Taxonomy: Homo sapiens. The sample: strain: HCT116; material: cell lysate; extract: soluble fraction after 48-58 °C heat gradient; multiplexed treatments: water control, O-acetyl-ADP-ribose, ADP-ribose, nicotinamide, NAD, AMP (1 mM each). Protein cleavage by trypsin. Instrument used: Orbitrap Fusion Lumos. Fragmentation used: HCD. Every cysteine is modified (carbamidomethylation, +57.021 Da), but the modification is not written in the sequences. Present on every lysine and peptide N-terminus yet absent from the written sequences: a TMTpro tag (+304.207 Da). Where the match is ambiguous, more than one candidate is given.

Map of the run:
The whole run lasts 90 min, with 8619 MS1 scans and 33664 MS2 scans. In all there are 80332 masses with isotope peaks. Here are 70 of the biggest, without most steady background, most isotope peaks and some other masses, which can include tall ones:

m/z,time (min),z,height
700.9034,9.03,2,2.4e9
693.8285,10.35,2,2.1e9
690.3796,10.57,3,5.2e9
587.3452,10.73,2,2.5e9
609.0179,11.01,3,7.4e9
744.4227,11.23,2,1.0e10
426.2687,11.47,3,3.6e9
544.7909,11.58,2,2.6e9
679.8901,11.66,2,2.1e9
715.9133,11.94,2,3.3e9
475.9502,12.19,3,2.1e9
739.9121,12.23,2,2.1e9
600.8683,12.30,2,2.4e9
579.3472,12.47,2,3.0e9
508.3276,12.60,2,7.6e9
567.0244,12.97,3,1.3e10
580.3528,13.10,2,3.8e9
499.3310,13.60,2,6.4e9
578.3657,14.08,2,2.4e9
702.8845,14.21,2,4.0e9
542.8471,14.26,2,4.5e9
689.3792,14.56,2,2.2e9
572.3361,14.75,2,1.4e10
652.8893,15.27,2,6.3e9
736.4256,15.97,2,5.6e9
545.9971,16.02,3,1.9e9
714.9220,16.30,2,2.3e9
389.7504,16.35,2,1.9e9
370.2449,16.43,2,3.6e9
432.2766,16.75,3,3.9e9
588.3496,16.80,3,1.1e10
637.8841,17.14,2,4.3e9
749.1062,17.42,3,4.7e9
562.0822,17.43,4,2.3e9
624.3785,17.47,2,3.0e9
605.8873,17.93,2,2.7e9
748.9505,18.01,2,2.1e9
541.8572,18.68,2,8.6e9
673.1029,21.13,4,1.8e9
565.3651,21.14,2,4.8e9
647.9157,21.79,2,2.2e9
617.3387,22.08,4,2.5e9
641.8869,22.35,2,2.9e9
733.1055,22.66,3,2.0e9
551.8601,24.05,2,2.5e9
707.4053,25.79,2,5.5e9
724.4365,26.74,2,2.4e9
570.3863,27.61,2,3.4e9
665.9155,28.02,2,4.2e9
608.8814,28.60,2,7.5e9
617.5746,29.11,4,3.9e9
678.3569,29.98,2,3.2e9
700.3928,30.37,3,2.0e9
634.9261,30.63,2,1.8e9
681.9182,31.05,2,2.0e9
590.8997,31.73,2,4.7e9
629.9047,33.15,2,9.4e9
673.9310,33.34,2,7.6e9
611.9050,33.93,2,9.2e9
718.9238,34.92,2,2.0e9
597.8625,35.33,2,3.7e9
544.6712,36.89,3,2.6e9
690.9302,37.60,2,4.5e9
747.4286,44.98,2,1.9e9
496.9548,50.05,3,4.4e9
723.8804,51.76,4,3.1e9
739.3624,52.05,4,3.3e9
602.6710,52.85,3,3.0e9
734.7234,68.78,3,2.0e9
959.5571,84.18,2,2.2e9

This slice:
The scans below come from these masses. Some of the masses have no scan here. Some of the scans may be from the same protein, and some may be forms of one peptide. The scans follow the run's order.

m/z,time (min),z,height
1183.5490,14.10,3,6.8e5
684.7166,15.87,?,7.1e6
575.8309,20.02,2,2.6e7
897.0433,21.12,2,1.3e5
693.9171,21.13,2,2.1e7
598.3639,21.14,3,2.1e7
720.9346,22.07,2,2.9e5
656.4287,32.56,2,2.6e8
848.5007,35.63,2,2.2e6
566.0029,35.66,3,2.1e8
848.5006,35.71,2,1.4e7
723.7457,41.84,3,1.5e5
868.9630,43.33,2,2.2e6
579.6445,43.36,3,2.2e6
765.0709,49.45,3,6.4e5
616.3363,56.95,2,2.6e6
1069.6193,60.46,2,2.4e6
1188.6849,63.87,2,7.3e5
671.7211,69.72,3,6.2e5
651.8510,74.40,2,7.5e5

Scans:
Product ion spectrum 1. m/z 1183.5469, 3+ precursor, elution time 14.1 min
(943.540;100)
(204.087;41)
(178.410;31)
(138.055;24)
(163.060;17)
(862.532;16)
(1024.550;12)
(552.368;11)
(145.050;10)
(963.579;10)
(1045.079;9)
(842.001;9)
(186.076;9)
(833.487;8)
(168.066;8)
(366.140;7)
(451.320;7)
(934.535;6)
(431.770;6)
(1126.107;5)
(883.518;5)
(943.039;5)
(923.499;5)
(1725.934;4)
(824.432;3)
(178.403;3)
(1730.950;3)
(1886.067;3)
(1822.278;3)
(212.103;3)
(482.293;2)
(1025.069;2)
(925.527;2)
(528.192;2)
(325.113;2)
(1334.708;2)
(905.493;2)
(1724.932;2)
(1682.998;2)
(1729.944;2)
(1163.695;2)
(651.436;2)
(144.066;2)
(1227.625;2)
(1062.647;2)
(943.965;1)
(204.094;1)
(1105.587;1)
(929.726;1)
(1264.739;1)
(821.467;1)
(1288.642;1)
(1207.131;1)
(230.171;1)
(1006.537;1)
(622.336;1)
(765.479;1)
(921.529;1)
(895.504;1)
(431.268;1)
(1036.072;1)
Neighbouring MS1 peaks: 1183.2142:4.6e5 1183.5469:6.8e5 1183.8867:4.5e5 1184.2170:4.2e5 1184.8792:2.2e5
Proposed sequence: unassigned

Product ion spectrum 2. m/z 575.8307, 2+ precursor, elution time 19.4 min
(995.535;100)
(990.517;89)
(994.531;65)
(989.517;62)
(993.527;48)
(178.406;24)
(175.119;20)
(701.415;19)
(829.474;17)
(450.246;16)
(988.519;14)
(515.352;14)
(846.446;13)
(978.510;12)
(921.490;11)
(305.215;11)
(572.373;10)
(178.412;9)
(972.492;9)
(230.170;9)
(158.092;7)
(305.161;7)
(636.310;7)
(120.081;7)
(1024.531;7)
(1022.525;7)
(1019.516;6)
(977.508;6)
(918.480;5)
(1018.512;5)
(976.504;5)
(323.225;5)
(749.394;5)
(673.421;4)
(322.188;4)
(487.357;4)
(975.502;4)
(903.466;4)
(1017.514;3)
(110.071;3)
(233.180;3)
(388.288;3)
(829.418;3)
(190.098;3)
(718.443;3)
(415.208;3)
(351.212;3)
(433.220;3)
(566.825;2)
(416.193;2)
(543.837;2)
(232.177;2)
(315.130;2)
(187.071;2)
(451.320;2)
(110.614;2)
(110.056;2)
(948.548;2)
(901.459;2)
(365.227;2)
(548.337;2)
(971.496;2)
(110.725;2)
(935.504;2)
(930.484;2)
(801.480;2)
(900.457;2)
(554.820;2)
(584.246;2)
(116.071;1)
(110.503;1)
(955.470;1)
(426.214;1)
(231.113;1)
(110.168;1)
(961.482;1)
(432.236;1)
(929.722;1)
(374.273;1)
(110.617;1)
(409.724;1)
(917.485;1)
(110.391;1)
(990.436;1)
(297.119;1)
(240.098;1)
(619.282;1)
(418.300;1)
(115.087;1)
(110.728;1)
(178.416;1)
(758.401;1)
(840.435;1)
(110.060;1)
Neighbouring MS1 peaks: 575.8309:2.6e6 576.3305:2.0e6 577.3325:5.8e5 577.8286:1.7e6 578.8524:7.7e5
Proposed sequence: PLGEQFR (confidence 99%)
Protein: Exportin-5 (XPO5, Q9HAV4)
Annotation:
y1	175.119
b4	701.415
b5	829.474
y3	450.246
b2	515.352
whole tag	305.215
b3	572.373
y1-NH3	158.092
y2-NH3	305.161
y5	636.310
F immonium	120.081
y6	749.394
a4	673.421
y2	322.188
a2	487.357
y3-NH3	433.220
precursor-H2O(2+)	566.825
a5	801.480
y3-H2O	432.236
a1	374.273
y5-NH3	619.282

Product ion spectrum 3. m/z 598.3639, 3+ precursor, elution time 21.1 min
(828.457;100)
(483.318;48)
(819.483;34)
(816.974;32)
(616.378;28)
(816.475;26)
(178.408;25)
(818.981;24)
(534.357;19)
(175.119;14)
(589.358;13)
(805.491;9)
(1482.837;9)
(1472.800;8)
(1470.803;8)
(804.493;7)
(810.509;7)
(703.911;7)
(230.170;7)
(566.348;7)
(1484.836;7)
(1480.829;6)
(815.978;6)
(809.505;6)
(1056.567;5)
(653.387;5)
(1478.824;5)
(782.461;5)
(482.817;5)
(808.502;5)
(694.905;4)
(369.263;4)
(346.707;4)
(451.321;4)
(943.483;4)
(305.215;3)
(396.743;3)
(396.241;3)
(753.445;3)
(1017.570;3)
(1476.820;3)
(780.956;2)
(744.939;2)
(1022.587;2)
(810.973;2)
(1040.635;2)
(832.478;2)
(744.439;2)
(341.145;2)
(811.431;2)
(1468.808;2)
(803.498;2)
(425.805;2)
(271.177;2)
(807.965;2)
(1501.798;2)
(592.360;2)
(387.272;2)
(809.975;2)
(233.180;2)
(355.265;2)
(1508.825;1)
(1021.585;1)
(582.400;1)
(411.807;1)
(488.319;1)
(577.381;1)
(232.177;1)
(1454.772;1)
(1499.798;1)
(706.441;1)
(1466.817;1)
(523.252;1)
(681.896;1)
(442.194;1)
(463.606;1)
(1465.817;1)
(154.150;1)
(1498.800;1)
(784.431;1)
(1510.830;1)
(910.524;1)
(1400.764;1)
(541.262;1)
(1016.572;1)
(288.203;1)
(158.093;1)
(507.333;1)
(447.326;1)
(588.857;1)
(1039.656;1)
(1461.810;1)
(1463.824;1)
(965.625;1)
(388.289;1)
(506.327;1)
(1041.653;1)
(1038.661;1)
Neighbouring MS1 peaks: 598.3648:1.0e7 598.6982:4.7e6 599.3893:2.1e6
Proposed sequence: KIDPDQTVIR (confidence 99%)
Protein: Zinc finger FYVE domain-containing protein 16 (ZFYVE16, Q7Z3T8)
Annotation:
y7	828.457
b3(2+)	483.318
y5	616.378
y1	175.119
b5(2+)	589.358
b7(2+)	703.911
y9	1056.567
b6(2+)	653.387
b7-H2O(2+)	694.905
b1(2+)	369.263
y8	943.483
whole tag	305.215
b8(2+)	753.445
b8-H2O(2+) iso1	744.939
b8-H2O(2+)	744.439
internal PDQ	341.145
y7-NH3	811.431
b2(2+)	425.805
y2-NH3	271.177
precursor-H2O(3+)	592.360
y3	387.272
y4	488.319
internal PDQT	442.194
internal PDQTV	541.262
y2	288.203
y1-NH3	158.093
b3	965.625

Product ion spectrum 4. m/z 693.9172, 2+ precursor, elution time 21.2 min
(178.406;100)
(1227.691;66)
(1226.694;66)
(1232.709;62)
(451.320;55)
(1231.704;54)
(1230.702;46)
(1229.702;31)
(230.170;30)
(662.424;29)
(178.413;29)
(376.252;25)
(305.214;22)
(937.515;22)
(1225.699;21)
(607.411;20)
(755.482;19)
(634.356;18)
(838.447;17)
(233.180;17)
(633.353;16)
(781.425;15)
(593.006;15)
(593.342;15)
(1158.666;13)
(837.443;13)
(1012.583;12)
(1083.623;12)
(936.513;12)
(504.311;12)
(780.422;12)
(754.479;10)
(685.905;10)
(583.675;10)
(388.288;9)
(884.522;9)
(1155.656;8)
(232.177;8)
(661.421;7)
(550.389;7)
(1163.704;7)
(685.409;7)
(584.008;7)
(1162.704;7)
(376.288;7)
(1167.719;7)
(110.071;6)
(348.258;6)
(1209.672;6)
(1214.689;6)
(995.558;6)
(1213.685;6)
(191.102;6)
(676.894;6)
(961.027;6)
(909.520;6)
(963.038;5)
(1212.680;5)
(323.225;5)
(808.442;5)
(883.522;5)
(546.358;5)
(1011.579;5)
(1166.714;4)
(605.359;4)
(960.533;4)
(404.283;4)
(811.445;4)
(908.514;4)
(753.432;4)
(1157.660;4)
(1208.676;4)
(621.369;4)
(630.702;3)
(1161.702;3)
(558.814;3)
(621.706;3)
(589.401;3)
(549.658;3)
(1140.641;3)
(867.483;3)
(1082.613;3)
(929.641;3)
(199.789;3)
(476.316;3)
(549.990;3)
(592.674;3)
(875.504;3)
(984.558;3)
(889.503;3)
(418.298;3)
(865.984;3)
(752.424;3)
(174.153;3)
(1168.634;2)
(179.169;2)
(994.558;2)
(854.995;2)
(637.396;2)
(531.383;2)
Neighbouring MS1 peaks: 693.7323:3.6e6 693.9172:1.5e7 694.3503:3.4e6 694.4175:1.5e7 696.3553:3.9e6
Proposed sequence: AQEFGVK (confidence 99%)
Protein: Regulation of nuclear pre-mRNA domain-containing protein 2 (RPRD2, Q5VT52)
Annotation:
y1	451.320
b1	376.252
whole tag	305.214
y3	607.411
b3	633.353
b5	837.443
b6	936.513
b2	504.311
b4	780.422
y4	754.479
precursor-NH3(2+) iso1	685.905
y2	550.389
precursor-NH3(2+)	685.409
a1	348.258
y5	883.522
y6	1011.579
a3	605.359
a6	908.514
y3-H2O	589.401
a2	476.316
a4	752.424
y6-NH3	994.558

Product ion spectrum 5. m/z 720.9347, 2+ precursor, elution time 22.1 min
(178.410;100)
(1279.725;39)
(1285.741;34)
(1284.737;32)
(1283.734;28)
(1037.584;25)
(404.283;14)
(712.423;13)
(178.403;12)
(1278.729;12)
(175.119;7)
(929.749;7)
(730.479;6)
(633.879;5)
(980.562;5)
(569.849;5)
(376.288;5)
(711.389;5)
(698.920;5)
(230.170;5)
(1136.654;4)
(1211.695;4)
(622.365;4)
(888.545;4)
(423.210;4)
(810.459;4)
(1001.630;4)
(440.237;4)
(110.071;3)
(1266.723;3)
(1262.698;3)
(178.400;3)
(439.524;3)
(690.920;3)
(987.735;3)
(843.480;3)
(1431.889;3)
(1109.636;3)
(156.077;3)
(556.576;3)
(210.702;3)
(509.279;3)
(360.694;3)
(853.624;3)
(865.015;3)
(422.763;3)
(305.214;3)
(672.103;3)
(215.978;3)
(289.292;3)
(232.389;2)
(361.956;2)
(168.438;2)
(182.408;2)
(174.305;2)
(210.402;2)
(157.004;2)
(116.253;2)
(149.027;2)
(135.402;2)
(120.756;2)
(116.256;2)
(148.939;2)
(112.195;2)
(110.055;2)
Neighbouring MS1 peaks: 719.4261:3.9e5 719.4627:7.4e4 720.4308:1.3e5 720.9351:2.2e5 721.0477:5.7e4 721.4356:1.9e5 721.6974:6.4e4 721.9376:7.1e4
Proposed sequence: VGGIVGTLHQR (confidence 99%)
Protein: Discoidin, CUB and LCCL domain-containing protein 2 (DCBLD2, Q96PD2)
Annotation:
y10	1037.584
b1	404.283
precursor-NH3(2+)	712.423
y1	175.119
b5	730.479
b10(2+)	633.879
y9	980.562
b9(2+)	569.849
a1	376.288
y6	711.389
b7	888.545
y3-NH3	423.210
y7	810.459
b8	1001.630
y3	440.237
H immonium	110.071
whole tag	305.214

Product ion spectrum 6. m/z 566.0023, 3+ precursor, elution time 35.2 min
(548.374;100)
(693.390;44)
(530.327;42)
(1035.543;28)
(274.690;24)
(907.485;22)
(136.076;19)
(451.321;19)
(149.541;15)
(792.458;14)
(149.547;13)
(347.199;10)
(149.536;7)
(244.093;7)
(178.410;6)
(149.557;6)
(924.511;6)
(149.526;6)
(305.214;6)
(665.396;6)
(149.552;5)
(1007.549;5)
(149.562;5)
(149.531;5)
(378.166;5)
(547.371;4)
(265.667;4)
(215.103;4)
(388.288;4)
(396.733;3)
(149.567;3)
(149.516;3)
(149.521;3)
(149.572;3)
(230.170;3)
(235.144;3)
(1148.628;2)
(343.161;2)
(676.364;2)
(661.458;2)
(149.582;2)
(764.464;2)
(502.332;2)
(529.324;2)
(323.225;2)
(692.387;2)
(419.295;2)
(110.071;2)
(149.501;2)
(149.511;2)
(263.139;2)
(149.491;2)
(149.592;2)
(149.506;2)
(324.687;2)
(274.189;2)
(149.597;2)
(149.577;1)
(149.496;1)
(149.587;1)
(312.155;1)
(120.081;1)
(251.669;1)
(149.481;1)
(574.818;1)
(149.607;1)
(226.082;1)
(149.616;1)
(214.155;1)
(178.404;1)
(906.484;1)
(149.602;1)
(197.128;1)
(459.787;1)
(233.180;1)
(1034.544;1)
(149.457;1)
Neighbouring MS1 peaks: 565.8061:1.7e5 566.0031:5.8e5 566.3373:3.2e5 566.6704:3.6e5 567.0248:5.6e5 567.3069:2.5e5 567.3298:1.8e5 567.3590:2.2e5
Proposed sequence: PQYVDQIPK (confidence 99%)
Protein: ATP-binding cassette sub-family E member 1 (ABCE1, P61221)
Annotation:
y2	548.374
b3	693.390
b2	530.327
b6	1035.543
y2(2+)	274.690
b5	907.485
Y immonium	136.076
y1	451.321
b4	792.458
internal DQ	244.093
whole tag	305.214
a3	665.396
a6	1007.549
internal YVD	378.166
internal VD	215.103
internal YV-CO	235.144
b7	1148.628
internal VDQ	343.161
b3-NH3	676.364
y3	661.458
a4	764.464
a2	502.332
internal YV	263.139

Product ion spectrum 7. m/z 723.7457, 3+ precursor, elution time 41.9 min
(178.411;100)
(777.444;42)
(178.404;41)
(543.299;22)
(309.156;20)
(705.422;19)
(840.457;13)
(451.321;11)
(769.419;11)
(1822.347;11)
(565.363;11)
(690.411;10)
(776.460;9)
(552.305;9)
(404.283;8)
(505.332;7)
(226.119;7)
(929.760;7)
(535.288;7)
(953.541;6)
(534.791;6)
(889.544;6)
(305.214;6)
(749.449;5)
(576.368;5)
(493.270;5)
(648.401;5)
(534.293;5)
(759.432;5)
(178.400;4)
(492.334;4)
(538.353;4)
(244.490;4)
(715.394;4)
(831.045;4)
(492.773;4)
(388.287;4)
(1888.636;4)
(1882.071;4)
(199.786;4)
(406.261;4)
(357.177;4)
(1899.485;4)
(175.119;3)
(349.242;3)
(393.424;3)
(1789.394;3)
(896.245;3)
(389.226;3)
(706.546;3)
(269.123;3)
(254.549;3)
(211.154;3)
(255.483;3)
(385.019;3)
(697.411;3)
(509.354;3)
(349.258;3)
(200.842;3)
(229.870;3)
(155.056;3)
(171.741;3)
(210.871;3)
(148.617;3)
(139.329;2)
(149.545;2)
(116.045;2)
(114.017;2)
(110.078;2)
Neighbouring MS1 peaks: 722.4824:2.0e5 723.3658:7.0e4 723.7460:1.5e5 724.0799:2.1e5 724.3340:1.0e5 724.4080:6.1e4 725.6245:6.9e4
Proposed sequence: TVANSPQTLLAGM[Oxidation]NK (confidence 99%)
Protein: ATP-binding cassette sub-family E member 1 (ABCE1, P61221)
Annotation:
b5	777.444
y4-CH4SO	705.422
y5	840.457
y1	451.321
y4	769.419
y2	565.363
b4	690.411
y5-CH4SO	776.460
b2	505.332
y6	953.541
y6-CH4SO	889.544
whole tag	305.214
a5	749.449
b3	576.368
y3-CH4SO	648.401
b5-H2O	759.432
b1	406.261

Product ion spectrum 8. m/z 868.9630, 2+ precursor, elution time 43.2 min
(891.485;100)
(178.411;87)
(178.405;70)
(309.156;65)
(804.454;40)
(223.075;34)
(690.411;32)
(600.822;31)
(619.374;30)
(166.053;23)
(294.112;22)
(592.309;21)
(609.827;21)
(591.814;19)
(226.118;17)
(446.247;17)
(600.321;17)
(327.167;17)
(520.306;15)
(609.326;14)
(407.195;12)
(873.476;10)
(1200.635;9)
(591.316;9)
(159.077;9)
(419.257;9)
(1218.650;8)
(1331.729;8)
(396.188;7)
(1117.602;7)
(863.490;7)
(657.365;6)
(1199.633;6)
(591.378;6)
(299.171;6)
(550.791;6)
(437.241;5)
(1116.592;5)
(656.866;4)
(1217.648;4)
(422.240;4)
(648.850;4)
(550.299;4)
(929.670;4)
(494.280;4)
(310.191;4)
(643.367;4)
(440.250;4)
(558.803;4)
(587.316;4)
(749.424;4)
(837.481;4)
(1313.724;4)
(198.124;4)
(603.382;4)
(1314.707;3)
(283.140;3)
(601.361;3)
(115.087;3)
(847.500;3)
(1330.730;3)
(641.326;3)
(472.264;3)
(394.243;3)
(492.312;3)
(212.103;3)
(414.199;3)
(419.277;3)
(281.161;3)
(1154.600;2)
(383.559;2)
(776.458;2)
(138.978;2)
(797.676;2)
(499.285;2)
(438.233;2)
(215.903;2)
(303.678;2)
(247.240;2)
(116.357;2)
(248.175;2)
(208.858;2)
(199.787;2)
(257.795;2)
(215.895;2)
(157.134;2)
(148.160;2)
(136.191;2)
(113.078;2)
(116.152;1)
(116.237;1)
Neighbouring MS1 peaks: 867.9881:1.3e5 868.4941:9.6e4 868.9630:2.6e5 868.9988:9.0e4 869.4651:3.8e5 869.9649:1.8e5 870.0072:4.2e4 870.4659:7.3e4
Proposed sequence: NTVANSPQTLLAGM[Oxidation] (confidence 99%)
Protein: ATP-binding cassette sub-family E member 1 (ABCE1, P61221)
Annotation:
b6	891.485
internal PQT-H2O	309.156
b5	804.454
y2	223.075
b4	690.411
b3	619.374
y1	166.053
y3	294.112
internal PQT	327.167
b2	520.306
y4	407.195
b6-H2O	873.476
y2-CH4SO	159.077
b1	419.257
a6	863.490
b9-H2O	1199.633
a3	591.378
b8	1116.592
b9	1217.648
internal PQTL	440.250
b3-H2O	601.361
b10	1330.730
a2	492.312
internal SPQT	414.199
a5	776.458

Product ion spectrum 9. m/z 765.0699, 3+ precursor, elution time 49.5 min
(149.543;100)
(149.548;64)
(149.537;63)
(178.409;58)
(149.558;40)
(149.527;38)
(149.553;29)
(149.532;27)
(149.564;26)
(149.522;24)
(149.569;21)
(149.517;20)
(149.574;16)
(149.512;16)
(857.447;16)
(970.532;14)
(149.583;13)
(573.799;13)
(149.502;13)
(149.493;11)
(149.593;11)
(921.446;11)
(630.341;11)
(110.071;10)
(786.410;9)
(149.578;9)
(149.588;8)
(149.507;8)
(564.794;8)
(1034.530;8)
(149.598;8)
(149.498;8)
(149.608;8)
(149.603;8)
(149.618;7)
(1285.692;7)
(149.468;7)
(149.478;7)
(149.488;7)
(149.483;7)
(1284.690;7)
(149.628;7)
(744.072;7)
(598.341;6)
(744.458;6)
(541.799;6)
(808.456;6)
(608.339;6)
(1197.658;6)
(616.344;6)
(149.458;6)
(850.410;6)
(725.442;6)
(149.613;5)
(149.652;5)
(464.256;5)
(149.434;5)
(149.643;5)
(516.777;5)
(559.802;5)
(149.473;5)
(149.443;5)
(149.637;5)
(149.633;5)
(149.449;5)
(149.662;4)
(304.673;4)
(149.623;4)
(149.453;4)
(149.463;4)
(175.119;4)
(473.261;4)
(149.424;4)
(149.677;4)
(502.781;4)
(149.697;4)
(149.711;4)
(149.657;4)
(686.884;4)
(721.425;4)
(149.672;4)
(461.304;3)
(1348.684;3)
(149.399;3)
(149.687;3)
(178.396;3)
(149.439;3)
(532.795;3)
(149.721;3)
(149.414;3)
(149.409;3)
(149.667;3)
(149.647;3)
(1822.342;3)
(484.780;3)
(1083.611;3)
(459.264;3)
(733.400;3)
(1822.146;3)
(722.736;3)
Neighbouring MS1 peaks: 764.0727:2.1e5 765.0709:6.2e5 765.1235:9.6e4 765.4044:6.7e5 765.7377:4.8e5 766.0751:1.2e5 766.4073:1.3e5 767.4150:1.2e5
Proposed sequence: GVM[Oxidation]ISHSNIIAGITGM[Oxidation]AER (confidence 90%)
Protein: Fatty acid CoA ligase Acsl3 (ACSL3, O95573)
Annotation:
y9-CH4SO	857.447
y10-CH4SO	970.532
b8(2+)	573.799
y9	921.446
b9(2+)	630.341
H immonium	110.071
y8-CH4SO	786.410
b8-H2O(2+)	564.794
y10	1034.530
y13-CH4SO iso1	1285.692
y13-CH4SO	1284.690
b5-CH4SO	744.458
b5	808.456
b3	608.339
y12-CH4SO	1197.658
y8	850.410
b6-H2O(2+)	464.256
b7(2+)	516.777
y1	175.119
b6(2+)	473.261
b10(2+)	686.884
b4	721.425
b2	461.304
y13	1348.684
y11-CH4SO	1083.611

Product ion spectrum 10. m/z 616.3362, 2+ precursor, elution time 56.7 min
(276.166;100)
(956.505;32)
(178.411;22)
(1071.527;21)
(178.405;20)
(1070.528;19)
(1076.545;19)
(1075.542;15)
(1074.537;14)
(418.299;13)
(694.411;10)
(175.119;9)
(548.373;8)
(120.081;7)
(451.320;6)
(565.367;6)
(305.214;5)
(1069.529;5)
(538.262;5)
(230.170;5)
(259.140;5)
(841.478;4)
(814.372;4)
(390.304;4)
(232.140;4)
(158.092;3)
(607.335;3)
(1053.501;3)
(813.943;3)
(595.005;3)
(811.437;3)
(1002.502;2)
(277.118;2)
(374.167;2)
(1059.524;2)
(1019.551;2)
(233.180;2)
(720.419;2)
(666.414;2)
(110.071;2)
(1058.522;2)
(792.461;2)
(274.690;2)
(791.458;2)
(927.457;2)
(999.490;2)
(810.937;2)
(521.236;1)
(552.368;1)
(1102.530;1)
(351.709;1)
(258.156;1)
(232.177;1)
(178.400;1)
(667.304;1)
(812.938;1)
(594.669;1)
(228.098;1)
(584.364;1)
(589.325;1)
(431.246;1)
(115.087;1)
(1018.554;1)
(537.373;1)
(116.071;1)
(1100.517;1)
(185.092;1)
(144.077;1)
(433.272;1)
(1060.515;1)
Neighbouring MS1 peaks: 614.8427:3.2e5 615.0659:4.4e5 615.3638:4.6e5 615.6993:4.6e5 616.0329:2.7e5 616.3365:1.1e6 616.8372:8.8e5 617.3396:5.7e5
Proposed sequence: LFEFDTR (confidence 99%)
Protein: WD repeat domain phosphoinositide-interacting protein 4 (WDR45, Q9Y484)
Annotation:
y2	276.166
b5	956.505
b1	418.299
b3	694.411
y1	175.119
F immonium	120.081
b2	565.367
whole tag	305.214
y4	538.262
y2-NH3	259.140
b4	841.478
y6	814.372
a1	390.304
y1-NH3	158.092
precursor-H2O(2+)	607.335
internal FE	277.118
y3-NH3	374.167
a3	666.414
y4-NH3	521.236
y2-H2O	258.156
y5	667.304
a2	537.373

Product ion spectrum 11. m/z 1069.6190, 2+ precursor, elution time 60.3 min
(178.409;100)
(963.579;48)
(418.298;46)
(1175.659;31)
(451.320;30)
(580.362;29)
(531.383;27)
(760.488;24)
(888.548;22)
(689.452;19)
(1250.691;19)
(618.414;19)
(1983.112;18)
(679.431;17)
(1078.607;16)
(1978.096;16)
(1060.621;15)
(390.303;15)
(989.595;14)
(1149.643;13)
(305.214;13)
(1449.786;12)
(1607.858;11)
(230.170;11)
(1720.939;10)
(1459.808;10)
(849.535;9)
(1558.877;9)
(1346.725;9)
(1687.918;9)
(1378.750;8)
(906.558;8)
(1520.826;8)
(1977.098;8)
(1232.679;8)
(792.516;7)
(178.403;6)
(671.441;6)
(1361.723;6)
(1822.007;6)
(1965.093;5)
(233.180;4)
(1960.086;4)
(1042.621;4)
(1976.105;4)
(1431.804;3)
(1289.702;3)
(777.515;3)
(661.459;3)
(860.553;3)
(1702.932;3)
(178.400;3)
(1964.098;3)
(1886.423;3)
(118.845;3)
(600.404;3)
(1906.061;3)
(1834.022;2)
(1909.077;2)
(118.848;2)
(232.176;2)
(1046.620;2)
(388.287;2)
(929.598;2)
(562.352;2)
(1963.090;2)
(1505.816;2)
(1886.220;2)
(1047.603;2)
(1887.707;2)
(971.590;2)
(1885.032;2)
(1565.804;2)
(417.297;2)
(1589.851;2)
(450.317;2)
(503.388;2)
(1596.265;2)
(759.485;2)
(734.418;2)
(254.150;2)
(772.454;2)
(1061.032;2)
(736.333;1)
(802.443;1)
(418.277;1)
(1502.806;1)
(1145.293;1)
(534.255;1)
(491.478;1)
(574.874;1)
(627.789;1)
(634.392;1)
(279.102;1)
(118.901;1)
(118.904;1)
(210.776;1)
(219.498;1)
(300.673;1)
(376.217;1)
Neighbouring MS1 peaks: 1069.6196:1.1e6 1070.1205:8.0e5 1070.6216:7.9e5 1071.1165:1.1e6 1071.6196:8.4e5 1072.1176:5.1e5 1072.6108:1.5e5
Proposed sequence: ILSAAQTADGGGLVEK (confidence 99%)
Protein: Exportin-5 (XPO5, Q9HAV4)
Annotation:
y7	963.579
b1	418.298
b9	1175.659
y1	451.320
y2	580.362
b2	531.383
b5	760.488
b6	888.548
b4	689.452
y10	1250.691
b3	618.414
y3	679.431
y8	1078.607
a1	390.303
b7	989.595
y9	1149.643
whole tag	305.214
y12	1449.786
y14	1607.858
y15	1720.939
b13	1459.808
y5	849.535
b14	1558.877
b12	1346.725
b15	1687.918
y11	1378.750
y6	906.558
y13	1520.826
b10	1232.679
y4	792.516
b4-H2O	671.441
y11-NH3	1361.723
b8-H2O	1042.621
a13	1431.804
b11	1289.702
a4	661.459
a6	860.553
y15-H2O	1702.932
b3-H2O	600.404
y2-H2O	562.352
b7-H2O	971.590
y14-H2O	1589.851
a2	503.388
y13-H2O	1502.806

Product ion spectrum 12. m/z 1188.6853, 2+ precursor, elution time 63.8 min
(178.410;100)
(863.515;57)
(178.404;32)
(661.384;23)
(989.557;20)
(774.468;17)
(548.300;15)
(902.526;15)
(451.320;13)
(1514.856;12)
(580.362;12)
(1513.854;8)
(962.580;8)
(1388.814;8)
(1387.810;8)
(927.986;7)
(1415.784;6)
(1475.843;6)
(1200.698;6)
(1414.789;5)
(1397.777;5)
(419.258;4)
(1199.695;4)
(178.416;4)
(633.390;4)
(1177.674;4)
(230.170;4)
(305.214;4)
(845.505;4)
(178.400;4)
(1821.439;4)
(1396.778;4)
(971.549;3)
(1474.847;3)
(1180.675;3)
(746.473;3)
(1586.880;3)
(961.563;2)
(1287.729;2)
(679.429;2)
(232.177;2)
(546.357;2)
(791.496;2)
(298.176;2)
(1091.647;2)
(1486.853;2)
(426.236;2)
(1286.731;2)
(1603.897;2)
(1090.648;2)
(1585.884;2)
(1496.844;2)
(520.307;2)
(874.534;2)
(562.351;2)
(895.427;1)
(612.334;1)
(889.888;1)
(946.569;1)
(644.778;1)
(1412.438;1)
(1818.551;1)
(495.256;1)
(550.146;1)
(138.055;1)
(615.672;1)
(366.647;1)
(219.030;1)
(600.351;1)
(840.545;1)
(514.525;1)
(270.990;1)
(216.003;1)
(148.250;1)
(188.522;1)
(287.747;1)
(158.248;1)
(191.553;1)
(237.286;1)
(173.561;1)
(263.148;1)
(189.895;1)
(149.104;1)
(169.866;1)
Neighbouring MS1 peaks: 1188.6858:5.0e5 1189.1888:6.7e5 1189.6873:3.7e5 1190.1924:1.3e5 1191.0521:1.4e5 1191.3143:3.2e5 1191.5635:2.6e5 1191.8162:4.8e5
Proposed sequence: NEIIQSPISQVPSVEK (confidence 99%)
Protein: Zinc finger FYVE domain-containing protein 16 (ZFYVE16, Q7Z3T8)
Annotation:
y5	863.515
b3	661.384
b6	989.557
b4	774.468
b2	548.300
b5	902.526
y1	451.320
b11 iso1	1514.856
y2	580.362
b11	1513.854
y6	962.580
y10 iso1	1388.814
y10	1387.810
b10 iso1	1415.784
b8 iso1	1200.698
b10	1414.789
b10-H2O iso1	1397.777
b1	419.258
b8	1199.695
a3	633.390
y8	1177.674
whole tag	305.214
y5-H2O	845.505
b10-H2O	1396.778
b6-H2O	971.549
y11	1474.847
a4	746.473
y12-NH3 iso1	1586.880
a6	961.563
b9 iso1	1287.729
y3	679.429
internal SPI	298.176
y7 iso1	1091.647
internal IQSP	426.236
b9	1286.731
y7	1090.648
y12-NH3	1585.884
a2	520.307
a5	874.534
y2-H2O	562.351

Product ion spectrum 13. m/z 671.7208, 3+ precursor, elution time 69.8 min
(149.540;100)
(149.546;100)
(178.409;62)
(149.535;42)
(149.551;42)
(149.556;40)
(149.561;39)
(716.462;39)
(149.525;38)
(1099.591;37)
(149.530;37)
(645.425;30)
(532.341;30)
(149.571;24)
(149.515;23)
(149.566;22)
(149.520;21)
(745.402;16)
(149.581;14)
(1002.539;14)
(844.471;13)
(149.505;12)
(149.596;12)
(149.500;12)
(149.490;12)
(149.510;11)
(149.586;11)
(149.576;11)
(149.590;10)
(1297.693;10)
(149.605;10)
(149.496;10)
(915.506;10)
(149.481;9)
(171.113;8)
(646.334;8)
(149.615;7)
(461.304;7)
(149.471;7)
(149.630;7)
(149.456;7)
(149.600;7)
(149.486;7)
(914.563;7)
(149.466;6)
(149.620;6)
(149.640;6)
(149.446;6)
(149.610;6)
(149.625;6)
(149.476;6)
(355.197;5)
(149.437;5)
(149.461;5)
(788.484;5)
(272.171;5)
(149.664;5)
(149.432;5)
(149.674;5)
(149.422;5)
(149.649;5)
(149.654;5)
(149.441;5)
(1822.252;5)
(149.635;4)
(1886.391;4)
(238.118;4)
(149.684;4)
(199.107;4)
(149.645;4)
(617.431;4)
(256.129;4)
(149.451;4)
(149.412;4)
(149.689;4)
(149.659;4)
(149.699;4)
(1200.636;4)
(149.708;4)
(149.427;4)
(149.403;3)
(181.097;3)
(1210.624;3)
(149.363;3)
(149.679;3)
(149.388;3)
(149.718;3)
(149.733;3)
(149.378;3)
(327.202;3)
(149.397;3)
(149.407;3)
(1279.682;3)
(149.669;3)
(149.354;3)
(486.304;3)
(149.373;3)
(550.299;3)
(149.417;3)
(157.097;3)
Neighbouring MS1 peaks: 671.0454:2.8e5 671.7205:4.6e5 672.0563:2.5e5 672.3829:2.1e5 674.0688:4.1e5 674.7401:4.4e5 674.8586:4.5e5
Proposed sequence: GVALAPTPSAVVCTLPR (confidence 99%)
Protein: Inactive phospholipase C-like protein 2 (PLCL2, Q9UPR0)
Annotation:
b5	716.462
y10	1099.591
b4	645.425
b3	532.341
y6	745.402
y9	1002.539
y7	844.471
y12	1297.693
y8	915.506
y5	646.334
b2	461.304
b7	914.563
y2	272.171
a4	617.431
y11	1200.636
y12-H2O	1279.682
y4	486.304
y10(2+)	550.299

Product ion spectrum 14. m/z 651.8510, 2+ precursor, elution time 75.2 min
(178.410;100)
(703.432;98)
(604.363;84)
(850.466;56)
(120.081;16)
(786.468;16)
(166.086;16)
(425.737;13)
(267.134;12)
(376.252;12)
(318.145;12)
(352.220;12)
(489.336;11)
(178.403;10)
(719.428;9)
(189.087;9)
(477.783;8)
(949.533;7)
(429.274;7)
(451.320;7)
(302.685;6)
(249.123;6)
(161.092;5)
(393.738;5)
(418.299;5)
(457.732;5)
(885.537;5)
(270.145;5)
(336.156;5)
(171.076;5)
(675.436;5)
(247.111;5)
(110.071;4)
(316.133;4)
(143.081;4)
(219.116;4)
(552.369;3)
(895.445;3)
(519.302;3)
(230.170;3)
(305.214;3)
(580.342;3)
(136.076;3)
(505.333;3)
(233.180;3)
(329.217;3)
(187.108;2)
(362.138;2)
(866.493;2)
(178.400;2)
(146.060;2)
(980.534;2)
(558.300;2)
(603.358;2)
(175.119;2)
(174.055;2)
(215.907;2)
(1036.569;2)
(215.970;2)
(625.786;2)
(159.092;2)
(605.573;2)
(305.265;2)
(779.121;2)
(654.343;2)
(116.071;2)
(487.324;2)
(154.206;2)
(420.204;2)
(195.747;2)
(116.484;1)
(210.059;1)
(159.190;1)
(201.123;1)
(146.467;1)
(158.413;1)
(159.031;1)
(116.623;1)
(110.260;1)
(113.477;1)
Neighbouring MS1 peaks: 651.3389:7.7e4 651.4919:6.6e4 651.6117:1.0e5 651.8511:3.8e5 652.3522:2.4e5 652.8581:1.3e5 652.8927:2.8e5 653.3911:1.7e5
Proposed sequence: no peptide assigned

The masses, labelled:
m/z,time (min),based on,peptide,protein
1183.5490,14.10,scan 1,not assigned,-
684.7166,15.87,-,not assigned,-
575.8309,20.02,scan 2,PLGEQFR,XPO5
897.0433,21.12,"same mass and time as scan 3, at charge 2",KIDPDQTVIR,ZFYVE16
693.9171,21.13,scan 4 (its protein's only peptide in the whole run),AQEFGVK,RPRD2 (rests on one peptide)
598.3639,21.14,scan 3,KIDPDQTVIR,ZFYVE16
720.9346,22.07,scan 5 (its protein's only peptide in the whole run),VGGIVGTLHQR,DCBLD2 (rests on one peptide)
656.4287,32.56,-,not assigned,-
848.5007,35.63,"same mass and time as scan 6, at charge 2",PQYVDQIPK,ABCE1
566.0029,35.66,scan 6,PQYVDQIPK,ABCE1
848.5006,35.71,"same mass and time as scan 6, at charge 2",PQYVDQIPK,ABCE1
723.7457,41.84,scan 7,TVANSPQTLLAGM[Oxidation]NK,ABCE1
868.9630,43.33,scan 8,NTVANSPQTLLAGM[Oxidation],ABCE1
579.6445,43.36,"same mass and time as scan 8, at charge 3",NTVANSPQTLLAGM[Oxidation],ABCE1
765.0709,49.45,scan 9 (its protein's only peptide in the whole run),GVM[Oxidation]ISHSNIIAGITGM[Oxidation]AER,ACSL3 (rests on one peptide)
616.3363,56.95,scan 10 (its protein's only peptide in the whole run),LFEFDTR,WDR45 (rests on one peptide)
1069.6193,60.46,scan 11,ILSAAQTADGGGLVEK,XPO5
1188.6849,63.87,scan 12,NEIIQSPISQVPSVEK,ZFYVE16
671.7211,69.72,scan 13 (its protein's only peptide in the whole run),GVALAPTPSAVVCTLPR,PLCL2 (rests on one peptide)
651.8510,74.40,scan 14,not assigned,-

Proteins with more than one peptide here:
- Scans 2 and 11: 2 peptides of Exportin-5 (XPO5, Q9HAV4). These scans cover residues 299-314 and 1161-1167 of its 1204 residues.
- Scans 3 and 12: 2 peptides of Zinc finger FYVE domain-containing protein 16 (ZFYVE16, Q7Z3T8). These scans cover residues 455-464 and 934-949 of its 1539 residues.
- Scans 6, 7 and 8: 3 peptides of ATP-binding cassette sub-family E member 1 (ABCE1, P61221). These scans cover residues 170-178 and 542-557 of its 599 residues.